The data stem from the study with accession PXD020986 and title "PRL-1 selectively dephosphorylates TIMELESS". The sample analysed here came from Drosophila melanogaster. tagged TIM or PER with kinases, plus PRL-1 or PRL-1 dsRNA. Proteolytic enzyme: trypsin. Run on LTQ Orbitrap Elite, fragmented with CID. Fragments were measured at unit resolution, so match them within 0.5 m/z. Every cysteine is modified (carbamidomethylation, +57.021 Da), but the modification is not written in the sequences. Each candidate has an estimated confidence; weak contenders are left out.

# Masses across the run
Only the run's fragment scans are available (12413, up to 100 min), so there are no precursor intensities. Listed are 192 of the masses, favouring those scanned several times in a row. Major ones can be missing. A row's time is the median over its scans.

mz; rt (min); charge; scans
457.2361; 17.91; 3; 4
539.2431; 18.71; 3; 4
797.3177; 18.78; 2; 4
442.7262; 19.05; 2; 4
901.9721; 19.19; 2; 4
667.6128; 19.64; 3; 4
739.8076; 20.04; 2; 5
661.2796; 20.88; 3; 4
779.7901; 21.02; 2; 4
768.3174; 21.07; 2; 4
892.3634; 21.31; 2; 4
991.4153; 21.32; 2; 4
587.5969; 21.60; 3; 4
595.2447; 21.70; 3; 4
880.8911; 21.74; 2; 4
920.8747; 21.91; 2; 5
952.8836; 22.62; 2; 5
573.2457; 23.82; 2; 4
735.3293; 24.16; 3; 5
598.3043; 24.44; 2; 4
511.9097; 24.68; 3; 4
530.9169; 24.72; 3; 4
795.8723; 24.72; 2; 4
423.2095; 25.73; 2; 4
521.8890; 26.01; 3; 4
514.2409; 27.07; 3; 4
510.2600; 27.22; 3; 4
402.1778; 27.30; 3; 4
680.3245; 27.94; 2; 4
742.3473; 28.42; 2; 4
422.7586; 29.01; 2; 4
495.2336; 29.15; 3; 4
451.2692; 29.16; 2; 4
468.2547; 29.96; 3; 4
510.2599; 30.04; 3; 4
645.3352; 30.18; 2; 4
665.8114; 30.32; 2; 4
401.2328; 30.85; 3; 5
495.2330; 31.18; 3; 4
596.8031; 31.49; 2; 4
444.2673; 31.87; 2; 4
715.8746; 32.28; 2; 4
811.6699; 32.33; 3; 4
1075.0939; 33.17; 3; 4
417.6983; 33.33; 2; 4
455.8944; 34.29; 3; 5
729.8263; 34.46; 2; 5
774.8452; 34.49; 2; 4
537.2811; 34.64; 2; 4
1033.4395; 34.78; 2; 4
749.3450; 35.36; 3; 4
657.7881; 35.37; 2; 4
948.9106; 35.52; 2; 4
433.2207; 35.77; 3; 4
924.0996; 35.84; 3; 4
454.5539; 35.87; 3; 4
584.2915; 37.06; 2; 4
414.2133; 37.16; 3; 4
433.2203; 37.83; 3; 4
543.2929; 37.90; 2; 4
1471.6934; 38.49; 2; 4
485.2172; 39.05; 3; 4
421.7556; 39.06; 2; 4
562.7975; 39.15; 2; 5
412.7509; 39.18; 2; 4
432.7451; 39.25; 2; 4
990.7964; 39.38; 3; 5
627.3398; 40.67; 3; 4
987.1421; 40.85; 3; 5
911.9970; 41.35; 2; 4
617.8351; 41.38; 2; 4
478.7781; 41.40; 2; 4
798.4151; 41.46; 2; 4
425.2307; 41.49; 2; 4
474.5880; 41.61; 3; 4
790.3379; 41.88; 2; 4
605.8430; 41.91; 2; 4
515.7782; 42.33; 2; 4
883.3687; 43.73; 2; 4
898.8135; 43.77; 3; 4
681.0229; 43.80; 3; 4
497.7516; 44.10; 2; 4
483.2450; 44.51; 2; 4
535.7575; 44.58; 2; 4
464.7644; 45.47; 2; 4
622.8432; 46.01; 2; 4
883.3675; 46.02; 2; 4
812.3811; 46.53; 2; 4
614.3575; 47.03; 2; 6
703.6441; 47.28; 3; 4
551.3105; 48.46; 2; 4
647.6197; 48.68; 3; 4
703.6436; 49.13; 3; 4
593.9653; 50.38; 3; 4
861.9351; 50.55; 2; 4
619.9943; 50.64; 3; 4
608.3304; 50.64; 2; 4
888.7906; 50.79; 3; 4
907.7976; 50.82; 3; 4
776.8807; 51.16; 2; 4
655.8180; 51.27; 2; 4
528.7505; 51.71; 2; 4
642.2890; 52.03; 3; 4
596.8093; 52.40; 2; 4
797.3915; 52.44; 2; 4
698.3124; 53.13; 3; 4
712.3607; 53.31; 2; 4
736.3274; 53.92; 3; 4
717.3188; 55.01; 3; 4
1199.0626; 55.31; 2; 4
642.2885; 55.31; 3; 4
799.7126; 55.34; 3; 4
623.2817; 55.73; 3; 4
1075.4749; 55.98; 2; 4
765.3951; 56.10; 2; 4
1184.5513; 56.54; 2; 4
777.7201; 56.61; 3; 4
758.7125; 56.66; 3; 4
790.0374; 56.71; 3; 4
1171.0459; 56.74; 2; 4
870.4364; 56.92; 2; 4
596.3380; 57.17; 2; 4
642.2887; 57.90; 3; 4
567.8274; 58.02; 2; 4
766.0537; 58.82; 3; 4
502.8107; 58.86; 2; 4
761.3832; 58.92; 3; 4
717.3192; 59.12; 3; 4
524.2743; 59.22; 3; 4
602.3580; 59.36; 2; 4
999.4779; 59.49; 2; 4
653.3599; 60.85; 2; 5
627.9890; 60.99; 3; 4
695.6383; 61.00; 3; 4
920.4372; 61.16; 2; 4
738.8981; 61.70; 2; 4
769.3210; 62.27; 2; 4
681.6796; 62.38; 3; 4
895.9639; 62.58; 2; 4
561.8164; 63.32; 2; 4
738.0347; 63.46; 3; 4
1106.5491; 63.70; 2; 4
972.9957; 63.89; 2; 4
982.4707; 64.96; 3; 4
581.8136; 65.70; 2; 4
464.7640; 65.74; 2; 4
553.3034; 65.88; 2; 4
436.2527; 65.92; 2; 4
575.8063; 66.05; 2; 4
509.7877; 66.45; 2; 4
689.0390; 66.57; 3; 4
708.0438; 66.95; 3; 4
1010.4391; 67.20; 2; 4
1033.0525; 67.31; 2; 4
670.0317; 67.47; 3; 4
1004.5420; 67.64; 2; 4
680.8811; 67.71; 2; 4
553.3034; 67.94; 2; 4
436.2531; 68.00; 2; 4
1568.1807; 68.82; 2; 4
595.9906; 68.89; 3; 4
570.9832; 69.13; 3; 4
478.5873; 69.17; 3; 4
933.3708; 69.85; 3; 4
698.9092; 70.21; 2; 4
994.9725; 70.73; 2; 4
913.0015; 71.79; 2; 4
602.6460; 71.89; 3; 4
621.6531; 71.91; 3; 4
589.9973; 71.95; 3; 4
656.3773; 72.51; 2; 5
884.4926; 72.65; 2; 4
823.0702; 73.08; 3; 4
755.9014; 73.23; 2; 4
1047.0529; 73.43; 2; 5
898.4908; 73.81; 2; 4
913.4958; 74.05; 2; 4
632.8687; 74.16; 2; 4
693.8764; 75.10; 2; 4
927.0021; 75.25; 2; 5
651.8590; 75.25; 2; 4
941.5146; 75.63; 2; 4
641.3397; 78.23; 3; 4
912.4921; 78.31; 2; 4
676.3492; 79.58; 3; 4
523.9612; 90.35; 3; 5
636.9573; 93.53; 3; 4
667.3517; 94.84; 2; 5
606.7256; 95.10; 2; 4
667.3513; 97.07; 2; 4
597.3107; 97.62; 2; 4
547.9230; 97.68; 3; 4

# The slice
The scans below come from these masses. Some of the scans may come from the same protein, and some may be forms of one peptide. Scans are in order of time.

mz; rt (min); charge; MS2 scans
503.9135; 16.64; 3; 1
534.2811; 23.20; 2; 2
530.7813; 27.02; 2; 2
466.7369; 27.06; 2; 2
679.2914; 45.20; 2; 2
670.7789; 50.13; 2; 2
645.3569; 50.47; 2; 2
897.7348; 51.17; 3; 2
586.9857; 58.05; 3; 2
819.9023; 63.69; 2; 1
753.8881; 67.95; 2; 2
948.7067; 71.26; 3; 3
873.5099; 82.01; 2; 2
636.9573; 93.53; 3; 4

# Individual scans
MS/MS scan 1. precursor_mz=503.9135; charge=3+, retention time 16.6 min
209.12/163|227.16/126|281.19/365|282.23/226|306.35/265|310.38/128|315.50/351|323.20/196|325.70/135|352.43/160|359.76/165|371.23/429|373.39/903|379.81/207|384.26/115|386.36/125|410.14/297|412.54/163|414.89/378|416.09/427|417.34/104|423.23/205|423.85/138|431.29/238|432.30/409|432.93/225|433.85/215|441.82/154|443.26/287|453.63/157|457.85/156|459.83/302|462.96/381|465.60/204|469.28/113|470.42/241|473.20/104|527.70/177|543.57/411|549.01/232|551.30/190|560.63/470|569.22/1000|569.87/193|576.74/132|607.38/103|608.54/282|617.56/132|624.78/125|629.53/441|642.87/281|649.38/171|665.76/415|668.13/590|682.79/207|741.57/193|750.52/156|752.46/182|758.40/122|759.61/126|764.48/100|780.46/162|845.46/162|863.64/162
Fragment ions: 373.39: y(3), 629.53: y(5), 315.50: y(5)++, 758.40: y(6), 845.46: y(7), 642.87: y(13)++, 608.54: b(7), 752.46: b(9), 569.22: b(12)++, 560.63: b(12)-H2O++
Sequence: KPNGPGGGSEQQPEK
Match confidence: 99%
Protein: LD37574p (yps, Q95RE4)

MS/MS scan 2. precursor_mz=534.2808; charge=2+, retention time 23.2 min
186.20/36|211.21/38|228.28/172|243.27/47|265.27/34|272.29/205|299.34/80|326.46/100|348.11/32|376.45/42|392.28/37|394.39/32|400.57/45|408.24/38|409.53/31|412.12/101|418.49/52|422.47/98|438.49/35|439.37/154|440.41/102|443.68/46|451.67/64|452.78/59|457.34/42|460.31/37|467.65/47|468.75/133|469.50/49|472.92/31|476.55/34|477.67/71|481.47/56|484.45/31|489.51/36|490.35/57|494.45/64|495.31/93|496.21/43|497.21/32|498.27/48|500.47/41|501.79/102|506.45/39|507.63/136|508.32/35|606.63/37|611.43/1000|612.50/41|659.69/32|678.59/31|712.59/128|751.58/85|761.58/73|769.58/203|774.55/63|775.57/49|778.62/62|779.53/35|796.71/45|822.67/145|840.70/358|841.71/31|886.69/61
Fragment ions: 272.29: y(2), 611.43: y(5), 712.59: y(6), 769.58: y(7), 840.70: y(8), 228.28: b(2), 299.34: b(3), 457.34: b(5), 751.58: y(7)-H2O, 211.21: b(2)-NH3, 439.37: b(5)-H2O, 778.62: b(8)-H2O, 612.50: y(5) iso1, 841.71: y(8) iso1
Sequence: INAGTPNQPR
Match confidence: 99%
Protein: IP16222p1 (CG5792-RD, G4LU74)

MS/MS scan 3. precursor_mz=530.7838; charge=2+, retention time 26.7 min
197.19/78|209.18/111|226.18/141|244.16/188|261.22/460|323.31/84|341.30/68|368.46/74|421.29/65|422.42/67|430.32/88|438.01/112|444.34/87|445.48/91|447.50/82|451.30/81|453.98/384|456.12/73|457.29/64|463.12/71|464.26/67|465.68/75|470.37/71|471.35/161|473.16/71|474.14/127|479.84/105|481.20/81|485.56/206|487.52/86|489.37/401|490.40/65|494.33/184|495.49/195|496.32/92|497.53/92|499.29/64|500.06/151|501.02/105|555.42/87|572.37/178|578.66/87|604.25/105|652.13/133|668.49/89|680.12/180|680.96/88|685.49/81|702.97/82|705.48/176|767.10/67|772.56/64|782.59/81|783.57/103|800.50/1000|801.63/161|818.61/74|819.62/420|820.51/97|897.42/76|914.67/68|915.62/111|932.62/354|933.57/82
Fragment ions: 261.22: y(2), 489.37: y(4), 604.25: y(5), 705.48: y(6), 819.62: y(7), 932.62: y(8), 572.37: b(5), 685.49: b(6), 800.50: b(7), 244.16: y(2)-NH3, 471.35: y(4)-H2O, 555.42: b(5)-NH3, 668.49: b(6)-NH3, 783.57: b(7)-NH3, 897.42: b(8)-NH3, 772.56: a(7), 490.40: y(4) iso1, 801.63: b(7) iso1, 820.51: y(7) iso1, 933.57: y(8) iso1
Sequence: KINTDLDNK
Match confidence: 99%
Protein: Methylcytosine dioxygenase TET (Tet, M9NEY8)

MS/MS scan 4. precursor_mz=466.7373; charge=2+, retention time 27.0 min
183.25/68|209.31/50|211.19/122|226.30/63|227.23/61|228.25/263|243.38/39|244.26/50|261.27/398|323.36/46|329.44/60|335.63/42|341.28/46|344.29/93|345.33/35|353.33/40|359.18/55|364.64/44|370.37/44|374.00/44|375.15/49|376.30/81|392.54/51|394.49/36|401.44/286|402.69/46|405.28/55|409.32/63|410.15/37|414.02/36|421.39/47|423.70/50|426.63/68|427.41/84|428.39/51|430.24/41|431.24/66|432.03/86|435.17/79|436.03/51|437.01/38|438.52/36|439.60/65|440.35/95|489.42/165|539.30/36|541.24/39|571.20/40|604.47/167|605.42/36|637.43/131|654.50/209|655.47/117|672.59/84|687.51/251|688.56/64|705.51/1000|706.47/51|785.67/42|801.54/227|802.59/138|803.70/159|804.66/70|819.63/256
Relative to scan 3, this peptide measures about 128.09 Da lighter. The peaks in common include that scan's y(2), y(4), y(5), y(6) and y(7). Shifted by that mass: scan 3's b(7) to 672.59 (b(6) here).
Fragment ions: 261.27: y(2), 376.30: y(3), 489.42: y(4), 604.47: y(5), 705.51: y(6), 819.63: y(7), 228.25: b(2), 329.44: b(3), 672.59: b(6), 243.38: y(2)-H2O, 244.26: y(2)-NH3, 687.51: y(6)-H2O, 344.29: y(6)-H2O++, 801.54: y(7)-H2O, 401.44: y(7)-H2O++, 211.19: b(2)-NH3, 427.41: b(4)-NH3, 654.50: b(6)-H2O, 605.42: y(5) iso1, 688.56: y(6)-H2O iso1, 706.47: y(6) iso1, 802.59: y(7)-H2O iso1
Sequence: INTDLDNK
Match confidence: 99%
Protein: Methylcytosine dioxygenase TET (Tet, M9NEY8)

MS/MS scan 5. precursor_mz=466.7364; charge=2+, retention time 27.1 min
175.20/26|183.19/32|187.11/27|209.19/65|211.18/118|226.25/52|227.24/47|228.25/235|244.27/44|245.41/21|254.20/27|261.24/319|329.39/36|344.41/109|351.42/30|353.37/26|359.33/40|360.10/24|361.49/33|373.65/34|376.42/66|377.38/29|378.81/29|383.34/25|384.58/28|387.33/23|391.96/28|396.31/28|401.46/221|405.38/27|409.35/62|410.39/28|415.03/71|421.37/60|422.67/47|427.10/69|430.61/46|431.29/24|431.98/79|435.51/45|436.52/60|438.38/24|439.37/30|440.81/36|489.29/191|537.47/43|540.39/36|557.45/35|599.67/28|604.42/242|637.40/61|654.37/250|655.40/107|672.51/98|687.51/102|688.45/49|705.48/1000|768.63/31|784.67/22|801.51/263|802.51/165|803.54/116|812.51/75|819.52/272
The same precursor as scan 4 and at about the same time. The peaks in common include that scan's b(3), b(6), y(2), y(3), y(4), y(5), y(6) and y(7).
Fragment ions: 261.24: y(2), 376.42: y(3), 489.29: y(4), 604.42: y(5), 705.48: y(6), 819.52: y(7), 228.25: b(2), 329.39: b(3), 557.45: b(5), 672.51: b(6), 244.27: y(2)-NH3, 687.51: y(6)-H2O, 344.41: y(6)-H2O++, 801.51: y(7)-H2O, 401.46: y(7)-H2O++, 211.18: b(2)-NH3, 540.39: b(5)-NH3, 654.37: b(6)-H2O
Sequence: INTDLDNK
Match confidence: 99%
Protein: Methylcytosine dioxygenase TET (Tet, M9NEY8)

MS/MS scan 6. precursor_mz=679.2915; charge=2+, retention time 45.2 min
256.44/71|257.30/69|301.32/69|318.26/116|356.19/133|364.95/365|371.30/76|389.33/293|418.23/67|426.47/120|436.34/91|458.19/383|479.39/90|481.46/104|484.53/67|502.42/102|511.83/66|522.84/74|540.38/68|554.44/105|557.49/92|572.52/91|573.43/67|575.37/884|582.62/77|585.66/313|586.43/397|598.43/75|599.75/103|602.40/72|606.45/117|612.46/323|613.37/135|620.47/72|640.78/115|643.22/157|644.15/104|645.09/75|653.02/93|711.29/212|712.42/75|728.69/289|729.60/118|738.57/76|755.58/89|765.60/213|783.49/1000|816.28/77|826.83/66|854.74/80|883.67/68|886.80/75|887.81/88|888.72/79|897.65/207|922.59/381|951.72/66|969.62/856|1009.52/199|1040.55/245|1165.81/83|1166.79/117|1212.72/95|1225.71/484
Fragment ions: 318.26: y(3), 389.33: y(4), 575.37: y(5), 738.57: y(6), 922.59: y(8), 1009.52: y(9), 436.34: b(4), 620.47: b(6), 783.49: b(7), 969.62: b(8), 1040.55: b(9), 1225.71: b(11), 301.32: y(3)-NH3, 371.30: y(4)-H2O, 1212.72: y(11)-NH3, 418.23: b(4)-H2O, 602.40: b(6)-H2O
Sequence: QGYSPSYWAGQN
Match confidence: 98%
Protein: Isoform A of Protein lingerer (lig, Q86S05-2) (or a close relative)

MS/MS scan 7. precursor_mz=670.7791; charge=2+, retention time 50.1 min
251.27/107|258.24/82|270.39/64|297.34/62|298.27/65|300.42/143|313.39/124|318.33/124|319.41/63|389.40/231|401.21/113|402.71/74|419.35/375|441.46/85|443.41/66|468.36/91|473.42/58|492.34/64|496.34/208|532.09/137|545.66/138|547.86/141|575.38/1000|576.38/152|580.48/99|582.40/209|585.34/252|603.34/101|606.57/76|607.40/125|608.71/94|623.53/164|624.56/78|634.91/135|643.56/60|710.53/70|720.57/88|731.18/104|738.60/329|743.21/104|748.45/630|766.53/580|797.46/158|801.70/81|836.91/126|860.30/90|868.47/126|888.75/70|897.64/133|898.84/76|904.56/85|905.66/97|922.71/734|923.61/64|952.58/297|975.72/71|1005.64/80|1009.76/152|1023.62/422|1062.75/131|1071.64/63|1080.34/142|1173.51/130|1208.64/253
Relative to scan 6, the neutral mass is about 17.02 Da lighter. Recurring here: that scan's y(3), y(4), y(5), y(6), y(8) and y(9). Shifted by that mass: that scan's b(4) to 419.35, b(6) to 603.34, b(7) to 766.53, b(8) to 952.58, b(9) to 1023.62.
Fragment ions: 318.33: y(3), 389.40: y(4), 575.38: y(5), 738.60: y(6), 922.71: y(8), 1009.76: y(9), 419.35: b(4), 603.34: b(6), 766.53: b(7), 952.58: b(8), 1023.62: b(9), 1208.64: b(11), 904.56: y(8)-H2O, 585.34: b(6)-H2O, 748.45: b(7)-H2O, 1005.64: b(9)-H2O, 576.38: y(5) iso1, 923.61: y(8) iso1
Sequence: [-17.0265]-QGYSPSYWAGQN
Match confidence: 99%
Protein: Isoform A of Protein lingerer (lig, Q86S05-2) (or a close relative)

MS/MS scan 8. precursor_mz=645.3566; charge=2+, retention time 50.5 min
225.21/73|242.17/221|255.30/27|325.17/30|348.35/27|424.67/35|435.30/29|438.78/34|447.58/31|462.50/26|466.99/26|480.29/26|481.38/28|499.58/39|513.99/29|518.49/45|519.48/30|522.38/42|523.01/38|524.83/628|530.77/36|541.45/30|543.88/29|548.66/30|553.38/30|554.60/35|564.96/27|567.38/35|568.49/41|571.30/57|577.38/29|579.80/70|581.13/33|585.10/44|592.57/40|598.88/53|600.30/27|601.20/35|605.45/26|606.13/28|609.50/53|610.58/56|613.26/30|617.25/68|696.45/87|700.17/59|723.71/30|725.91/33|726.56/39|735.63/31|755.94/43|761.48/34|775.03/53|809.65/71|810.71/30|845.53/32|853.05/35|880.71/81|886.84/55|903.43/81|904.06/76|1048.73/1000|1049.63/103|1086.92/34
Fragment ions: 480.29: y(4), 567.38: y(5), 696.45: y(6), 809.65: y(7), 880.71: y(8), 1048.73: y(10), 524.83: y(10)++, 242.17: b(2), 481.38: b(5), 462.50: y(4)-H2O, 225.21: b(2)-NH3, 577.38: b(6)-NH3, 1049.63: y(10) iso1
Sequence: IQPAALESGYLK
Match confidence: 99%
Protein: Enhancer of mRNA-decapping protein 4 homolog (Ge-1, Q9VKK1)

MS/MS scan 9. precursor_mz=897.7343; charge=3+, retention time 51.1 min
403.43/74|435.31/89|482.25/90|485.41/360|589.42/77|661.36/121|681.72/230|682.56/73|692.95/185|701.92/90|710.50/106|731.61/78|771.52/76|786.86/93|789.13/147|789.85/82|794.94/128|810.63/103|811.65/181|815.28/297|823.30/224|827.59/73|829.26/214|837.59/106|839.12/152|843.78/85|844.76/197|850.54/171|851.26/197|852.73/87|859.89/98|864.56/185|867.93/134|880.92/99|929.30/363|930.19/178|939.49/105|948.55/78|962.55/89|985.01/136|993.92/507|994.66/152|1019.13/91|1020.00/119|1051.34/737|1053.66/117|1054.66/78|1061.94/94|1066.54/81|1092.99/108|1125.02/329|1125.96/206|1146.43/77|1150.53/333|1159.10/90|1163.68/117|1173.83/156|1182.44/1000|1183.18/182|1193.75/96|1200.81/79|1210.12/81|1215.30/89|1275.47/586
Fragment ions: 485.41: y(4), 810.63: y(7), 1053.66: y(9), 1200.81: y(10), 692.95: y(12)++, 815.28: y(14)++, 929.30: y(16)++, 993.92: y(17)++, 1051.34: y(18)++, 1125.02: y(19)++, 1182.44: y(20)++, 1275.47: y(22)++, 850.54: y(22)+++, 948.55: b(9)
Sequence: AAGEDM[+15.9949]DELDEDALM[+15.9949]QDEPVPIKK
Match confidence: 99%
Protein: Methylcytosine dioxygenase TET (Tet, M9NEY8)

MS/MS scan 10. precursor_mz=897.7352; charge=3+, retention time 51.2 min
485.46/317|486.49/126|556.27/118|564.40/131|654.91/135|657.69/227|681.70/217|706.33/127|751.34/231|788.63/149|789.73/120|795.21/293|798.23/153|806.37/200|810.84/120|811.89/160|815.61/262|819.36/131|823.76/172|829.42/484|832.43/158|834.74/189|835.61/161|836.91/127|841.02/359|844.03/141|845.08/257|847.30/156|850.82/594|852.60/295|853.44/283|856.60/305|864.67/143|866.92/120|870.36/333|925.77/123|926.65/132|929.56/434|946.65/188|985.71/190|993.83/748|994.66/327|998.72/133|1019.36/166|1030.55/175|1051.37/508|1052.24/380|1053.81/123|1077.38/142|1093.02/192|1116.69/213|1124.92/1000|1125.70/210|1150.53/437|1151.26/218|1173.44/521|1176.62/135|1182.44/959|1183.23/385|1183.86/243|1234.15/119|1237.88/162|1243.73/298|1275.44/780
The same precursor as scan 9 and at about the same time. Recurring here: scan 9's y(4), y(17)++, y(18)++, y(19)++, y(20)++, y(22)++ and y(22)+++.
Fragment ions: 485.46: y(4), 993.83: y(17)++, 1051.37: y(18)++, 1124.92: y(19)++, 1182.44: y(20)++, 788.63: y(20)+++, 1275.44: y(22)++, 850.82: y(22)+++, 706.33: b(7), 486.49: y(4) iso1
Sequence: AAGEDM[+15.9949]DELDEDALM[+15.9949]QDEPVPIKK
Match confidence: 99%
Protein: Methylcytosine dioxygenase TET (Tet, M9NEY8)

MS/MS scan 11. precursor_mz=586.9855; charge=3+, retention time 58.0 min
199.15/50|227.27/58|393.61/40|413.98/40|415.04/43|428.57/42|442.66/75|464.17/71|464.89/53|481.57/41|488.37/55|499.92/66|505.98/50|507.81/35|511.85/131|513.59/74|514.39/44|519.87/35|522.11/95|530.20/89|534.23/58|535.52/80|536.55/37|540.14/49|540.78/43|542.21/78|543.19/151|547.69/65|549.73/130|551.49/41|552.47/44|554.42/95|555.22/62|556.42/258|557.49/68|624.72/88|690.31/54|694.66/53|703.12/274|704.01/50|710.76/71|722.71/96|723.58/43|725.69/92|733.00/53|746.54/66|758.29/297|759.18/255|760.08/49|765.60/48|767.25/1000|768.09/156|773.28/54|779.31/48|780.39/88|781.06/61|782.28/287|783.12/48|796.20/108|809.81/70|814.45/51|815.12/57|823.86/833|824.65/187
Fragment ions: none
Sequence: unidentified

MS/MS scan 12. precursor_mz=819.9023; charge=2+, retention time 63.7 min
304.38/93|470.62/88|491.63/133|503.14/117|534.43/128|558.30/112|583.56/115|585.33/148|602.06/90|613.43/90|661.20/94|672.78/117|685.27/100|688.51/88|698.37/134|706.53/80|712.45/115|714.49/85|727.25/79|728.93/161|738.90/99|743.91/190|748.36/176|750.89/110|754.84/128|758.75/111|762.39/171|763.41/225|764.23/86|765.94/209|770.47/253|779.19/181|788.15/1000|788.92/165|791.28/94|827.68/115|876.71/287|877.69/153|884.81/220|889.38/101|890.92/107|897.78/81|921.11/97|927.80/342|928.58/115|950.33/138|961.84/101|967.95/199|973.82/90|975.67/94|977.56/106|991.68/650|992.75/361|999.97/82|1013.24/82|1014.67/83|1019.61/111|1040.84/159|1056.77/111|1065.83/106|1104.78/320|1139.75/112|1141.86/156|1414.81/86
Fragment ions: none
Sequence: unassigned

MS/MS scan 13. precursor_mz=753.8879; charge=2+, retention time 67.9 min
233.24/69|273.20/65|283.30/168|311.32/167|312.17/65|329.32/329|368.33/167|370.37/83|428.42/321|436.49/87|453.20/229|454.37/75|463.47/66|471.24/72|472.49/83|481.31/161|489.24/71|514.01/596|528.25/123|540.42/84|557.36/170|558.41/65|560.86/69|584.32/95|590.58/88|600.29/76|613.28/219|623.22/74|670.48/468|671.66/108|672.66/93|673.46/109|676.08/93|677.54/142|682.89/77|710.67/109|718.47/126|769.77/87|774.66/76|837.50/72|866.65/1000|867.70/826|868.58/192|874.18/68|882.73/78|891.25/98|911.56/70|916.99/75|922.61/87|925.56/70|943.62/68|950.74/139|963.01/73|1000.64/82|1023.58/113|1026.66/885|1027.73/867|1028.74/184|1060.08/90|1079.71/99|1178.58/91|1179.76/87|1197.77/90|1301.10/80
Fragment ions: 329.32: y(3), 428.42: y(4), 557.36: y(5), 670.48: y(6), 866.65: y(8), 1026.66: y(9), 514.01: y(9)++, 368.33: b(3), 481.31: b(4), 837.50: b(7), 950.74: b(8), 1079.71: b(9), 1178.58: b(10), 540.42: y(5)-NH3, 463.47: b(4)-H2O, 283.30: a(2), 922.61: a(8), 311.32: b(2) or y(3)-H2O, 558.41: y(5) iso1, 671.66: y(6) iso1
Sequence: YFGICPVLEVPGR
Match confidence: 99%
Protein: Dosage compensation regulator mle (mle, P24785)

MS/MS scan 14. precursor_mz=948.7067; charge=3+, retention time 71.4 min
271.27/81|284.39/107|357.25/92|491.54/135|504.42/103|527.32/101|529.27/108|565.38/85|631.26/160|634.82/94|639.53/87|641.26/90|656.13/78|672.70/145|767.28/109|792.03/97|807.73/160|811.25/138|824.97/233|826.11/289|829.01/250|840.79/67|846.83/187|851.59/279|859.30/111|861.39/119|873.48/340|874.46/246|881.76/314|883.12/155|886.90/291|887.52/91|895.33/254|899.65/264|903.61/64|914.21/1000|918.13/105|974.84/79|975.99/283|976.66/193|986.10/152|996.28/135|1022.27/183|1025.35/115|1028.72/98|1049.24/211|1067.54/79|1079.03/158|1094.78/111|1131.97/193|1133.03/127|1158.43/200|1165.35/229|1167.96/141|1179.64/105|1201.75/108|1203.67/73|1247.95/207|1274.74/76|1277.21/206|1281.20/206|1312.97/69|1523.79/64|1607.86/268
Fragment ions: none
Sequence: unassigned

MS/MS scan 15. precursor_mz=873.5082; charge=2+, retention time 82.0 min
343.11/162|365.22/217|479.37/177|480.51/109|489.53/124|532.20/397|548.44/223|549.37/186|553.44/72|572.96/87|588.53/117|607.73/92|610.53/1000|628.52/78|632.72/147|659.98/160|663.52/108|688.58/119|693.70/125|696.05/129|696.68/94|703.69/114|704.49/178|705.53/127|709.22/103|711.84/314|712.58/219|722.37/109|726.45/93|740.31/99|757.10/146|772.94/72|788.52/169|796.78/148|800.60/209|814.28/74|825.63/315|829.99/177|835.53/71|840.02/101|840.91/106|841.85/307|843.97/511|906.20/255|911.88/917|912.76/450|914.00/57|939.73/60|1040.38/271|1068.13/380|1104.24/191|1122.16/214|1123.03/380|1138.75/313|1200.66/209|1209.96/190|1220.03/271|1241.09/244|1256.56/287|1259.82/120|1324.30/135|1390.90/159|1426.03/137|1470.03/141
Fragment ions: 588.53: y(5), 814.28: y(7), 911.88: y(8), 1390.90: y(13), 696.05: y(13)++, 722.37: b(7), 835.53: b(8), 1200.66: y(11)-H2O, 704.49: b(7)-H2O, 912.76: y(8) iso1
Sequence: IELDGPPIPLIVNLSR
Match confidence: 90%
Protein: Dosage compensation regulator mle (mle, P24785)

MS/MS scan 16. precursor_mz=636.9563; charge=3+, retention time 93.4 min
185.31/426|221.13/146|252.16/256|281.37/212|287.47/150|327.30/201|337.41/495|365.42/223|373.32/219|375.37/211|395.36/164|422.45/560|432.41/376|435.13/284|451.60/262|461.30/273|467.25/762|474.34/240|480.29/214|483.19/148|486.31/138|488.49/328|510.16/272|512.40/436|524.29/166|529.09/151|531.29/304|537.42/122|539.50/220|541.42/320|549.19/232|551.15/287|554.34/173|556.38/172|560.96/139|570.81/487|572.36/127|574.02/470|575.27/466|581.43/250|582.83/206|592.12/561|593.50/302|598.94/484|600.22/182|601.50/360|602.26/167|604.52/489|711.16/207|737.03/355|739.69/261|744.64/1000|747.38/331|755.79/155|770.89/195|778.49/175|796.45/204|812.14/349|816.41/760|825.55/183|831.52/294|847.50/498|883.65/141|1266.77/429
Fragment ions: none
Sequence: no reliable match

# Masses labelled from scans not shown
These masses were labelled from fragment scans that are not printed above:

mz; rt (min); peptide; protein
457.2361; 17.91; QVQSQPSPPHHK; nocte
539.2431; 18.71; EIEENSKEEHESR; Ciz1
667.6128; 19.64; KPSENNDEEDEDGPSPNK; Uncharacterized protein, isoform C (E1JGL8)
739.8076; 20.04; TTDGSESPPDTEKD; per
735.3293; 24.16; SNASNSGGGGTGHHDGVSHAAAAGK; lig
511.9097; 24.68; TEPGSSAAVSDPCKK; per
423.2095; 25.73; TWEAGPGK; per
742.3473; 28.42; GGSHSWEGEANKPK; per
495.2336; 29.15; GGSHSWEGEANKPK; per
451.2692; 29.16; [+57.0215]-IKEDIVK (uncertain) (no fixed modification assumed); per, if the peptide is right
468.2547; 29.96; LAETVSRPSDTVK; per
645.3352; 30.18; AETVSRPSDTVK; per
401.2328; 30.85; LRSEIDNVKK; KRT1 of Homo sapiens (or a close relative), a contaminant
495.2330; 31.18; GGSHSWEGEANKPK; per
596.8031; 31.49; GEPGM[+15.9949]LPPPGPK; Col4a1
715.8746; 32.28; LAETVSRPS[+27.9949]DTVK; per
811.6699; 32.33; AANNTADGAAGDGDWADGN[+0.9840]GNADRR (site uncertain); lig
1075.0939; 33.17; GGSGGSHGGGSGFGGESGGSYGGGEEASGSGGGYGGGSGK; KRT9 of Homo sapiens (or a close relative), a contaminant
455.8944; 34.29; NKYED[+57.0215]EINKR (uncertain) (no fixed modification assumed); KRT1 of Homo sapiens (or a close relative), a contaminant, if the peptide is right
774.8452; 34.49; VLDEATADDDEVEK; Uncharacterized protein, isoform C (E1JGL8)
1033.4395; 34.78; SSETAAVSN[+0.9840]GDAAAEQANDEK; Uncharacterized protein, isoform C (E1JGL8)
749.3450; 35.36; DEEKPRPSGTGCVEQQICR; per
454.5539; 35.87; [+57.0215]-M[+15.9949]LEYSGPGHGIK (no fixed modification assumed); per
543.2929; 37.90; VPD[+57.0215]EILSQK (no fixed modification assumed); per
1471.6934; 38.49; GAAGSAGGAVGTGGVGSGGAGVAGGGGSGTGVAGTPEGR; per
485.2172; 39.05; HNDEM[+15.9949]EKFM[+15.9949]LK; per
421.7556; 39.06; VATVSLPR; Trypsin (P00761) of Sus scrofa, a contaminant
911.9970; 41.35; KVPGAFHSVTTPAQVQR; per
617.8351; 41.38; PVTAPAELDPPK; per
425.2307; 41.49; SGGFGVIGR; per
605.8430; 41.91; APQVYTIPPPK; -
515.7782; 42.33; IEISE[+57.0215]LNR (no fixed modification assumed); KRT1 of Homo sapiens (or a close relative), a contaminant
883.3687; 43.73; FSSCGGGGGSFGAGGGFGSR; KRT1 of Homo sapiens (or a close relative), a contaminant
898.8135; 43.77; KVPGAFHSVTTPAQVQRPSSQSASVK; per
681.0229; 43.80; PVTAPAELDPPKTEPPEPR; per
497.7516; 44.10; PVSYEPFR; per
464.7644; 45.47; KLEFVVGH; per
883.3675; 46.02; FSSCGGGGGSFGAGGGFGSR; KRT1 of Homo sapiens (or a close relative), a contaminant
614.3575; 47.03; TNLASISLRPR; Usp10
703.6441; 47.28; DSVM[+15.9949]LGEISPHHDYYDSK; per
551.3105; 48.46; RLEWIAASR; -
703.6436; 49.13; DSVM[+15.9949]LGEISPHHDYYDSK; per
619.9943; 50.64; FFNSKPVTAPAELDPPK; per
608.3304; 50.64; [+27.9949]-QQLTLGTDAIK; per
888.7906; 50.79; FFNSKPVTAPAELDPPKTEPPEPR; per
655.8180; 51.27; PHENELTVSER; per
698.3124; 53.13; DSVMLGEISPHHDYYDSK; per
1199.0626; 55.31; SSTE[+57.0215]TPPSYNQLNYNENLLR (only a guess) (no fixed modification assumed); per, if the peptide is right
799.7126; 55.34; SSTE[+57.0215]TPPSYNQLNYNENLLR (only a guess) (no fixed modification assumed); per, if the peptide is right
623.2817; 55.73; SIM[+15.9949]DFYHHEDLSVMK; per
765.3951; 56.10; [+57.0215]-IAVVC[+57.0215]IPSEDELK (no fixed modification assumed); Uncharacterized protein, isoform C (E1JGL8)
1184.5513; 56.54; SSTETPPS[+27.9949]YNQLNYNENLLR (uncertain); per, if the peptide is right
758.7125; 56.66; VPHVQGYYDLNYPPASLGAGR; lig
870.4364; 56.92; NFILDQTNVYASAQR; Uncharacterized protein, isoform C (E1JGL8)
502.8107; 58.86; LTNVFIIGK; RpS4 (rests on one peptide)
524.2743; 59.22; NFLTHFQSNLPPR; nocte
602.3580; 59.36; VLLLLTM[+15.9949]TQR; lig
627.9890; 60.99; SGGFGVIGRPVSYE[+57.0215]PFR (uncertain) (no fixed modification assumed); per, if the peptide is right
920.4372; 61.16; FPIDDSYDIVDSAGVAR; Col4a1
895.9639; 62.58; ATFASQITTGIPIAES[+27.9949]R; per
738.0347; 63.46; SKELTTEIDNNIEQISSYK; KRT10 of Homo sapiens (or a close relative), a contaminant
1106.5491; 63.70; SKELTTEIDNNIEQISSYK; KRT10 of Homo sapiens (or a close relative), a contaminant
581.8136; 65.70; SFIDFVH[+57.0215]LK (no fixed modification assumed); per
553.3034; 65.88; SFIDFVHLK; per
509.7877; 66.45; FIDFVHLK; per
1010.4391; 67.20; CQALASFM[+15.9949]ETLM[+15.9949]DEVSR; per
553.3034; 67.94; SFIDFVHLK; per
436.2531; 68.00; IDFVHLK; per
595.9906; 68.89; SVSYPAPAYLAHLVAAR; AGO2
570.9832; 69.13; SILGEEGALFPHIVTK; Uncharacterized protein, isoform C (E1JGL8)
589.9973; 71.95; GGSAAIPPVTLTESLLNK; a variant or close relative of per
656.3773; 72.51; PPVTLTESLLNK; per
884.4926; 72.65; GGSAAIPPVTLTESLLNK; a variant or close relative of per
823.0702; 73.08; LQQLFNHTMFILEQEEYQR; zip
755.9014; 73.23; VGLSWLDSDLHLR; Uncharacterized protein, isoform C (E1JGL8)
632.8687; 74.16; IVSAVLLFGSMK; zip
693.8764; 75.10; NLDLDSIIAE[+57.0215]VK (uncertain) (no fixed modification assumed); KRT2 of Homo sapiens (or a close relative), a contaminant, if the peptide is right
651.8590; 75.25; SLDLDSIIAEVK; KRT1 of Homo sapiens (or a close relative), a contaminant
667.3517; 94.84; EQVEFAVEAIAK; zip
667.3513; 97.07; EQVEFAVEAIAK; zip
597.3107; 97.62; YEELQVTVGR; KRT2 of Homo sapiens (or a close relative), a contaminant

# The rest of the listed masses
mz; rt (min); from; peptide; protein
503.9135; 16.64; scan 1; KPNGPGGGSEQQPEK; yps
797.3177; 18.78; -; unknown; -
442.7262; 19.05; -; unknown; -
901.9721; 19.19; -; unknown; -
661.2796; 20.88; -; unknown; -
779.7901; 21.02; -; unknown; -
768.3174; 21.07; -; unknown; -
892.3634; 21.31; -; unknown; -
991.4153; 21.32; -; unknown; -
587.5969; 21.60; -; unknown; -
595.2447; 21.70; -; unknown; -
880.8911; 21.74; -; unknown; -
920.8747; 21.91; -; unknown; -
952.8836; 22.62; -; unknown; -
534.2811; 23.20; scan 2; INAGTPNQPR; IP16222p1 (G4LU74)
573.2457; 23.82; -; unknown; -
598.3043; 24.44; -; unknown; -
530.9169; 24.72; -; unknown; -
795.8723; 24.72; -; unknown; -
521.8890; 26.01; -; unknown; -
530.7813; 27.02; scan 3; KINTDLDNK; Tet
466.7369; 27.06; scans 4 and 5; INTDLDNK; Tet
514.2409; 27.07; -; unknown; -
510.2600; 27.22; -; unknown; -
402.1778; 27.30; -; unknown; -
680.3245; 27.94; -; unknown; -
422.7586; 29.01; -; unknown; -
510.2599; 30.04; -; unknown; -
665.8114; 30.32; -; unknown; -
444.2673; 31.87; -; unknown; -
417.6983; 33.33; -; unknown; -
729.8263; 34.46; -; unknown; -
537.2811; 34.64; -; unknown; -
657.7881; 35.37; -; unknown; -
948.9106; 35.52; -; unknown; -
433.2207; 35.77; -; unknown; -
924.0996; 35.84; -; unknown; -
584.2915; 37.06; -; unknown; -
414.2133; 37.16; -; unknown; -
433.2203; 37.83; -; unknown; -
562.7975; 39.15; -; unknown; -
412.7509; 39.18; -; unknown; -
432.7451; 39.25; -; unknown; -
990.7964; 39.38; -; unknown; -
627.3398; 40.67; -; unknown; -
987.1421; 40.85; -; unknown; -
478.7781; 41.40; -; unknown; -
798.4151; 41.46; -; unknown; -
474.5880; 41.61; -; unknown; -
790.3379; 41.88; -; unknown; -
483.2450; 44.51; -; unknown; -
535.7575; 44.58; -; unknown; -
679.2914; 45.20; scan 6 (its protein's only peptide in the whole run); QGYSPSYWAGQN; lig (or a close relative) (rests on one peptide)
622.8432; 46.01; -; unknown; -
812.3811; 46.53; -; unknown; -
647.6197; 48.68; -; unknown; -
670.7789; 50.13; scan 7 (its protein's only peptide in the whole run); [-17.0265]-QGYSPSYWAGQN; lig (or a close relative) (rests on one peptide)
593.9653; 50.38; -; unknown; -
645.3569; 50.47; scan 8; IQPAALESGYLK; Ge-1
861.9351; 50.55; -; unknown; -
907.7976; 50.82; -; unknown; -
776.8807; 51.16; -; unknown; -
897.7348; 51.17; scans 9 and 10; AAGEDM[+15.9949]DELDEDALM[+15.9949]QDEPVPIKK; Tet
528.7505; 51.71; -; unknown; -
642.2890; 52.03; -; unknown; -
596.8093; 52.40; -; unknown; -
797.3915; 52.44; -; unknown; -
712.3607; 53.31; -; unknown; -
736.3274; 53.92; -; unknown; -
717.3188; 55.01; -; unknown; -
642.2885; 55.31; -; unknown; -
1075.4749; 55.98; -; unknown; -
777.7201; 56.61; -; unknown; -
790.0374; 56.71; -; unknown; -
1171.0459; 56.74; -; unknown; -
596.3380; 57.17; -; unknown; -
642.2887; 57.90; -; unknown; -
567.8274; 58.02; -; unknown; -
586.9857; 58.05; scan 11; unknown; -
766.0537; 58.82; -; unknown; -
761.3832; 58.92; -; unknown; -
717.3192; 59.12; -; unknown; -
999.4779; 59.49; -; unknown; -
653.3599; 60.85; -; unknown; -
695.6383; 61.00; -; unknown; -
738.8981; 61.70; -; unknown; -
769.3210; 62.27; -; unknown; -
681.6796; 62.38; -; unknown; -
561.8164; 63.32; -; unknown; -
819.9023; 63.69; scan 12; unknown; -
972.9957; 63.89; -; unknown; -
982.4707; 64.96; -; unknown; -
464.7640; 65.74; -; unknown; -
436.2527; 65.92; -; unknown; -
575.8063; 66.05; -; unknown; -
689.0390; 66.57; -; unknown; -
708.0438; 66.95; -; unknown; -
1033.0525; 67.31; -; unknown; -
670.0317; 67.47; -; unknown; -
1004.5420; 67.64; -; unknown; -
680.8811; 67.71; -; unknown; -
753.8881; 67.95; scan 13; YFGICPVLEVPGR; mle
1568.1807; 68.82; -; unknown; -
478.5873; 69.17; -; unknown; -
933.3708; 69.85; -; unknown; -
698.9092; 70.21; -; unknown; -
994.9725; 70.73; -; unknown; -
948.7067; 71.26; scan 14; unknown; -
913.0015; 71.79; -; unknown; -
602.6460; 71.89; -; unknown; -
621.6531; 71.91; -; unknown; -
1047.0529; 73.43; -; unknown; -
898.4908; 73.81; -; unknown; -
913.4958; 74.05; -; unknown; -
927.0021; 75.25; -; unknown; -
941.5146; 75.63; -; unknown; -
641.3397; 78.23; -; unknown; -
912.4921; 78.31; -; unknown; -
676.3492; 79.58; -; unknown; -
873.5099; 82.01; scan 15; IELDGPPIPLIVNLSR; mle
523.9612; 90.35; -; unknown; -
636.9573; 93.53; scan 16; unknown; -
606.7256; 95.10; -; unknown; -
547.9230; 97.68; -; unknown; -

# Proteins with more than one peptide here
- Scans 3, 4, 5, 9 and 10: 3 peptides of Methylcytosine dioxygenase TET (Tet, M9NEY8). These scans cover residues 2686-2694 and 2706-2729 of its 2860 residues.
- Scans 13 and 15: 2 peptides of Dosage compensation regulator mle (mle, P24785). These scans cover residues 294-309 and 550-562 of its 1293 residues.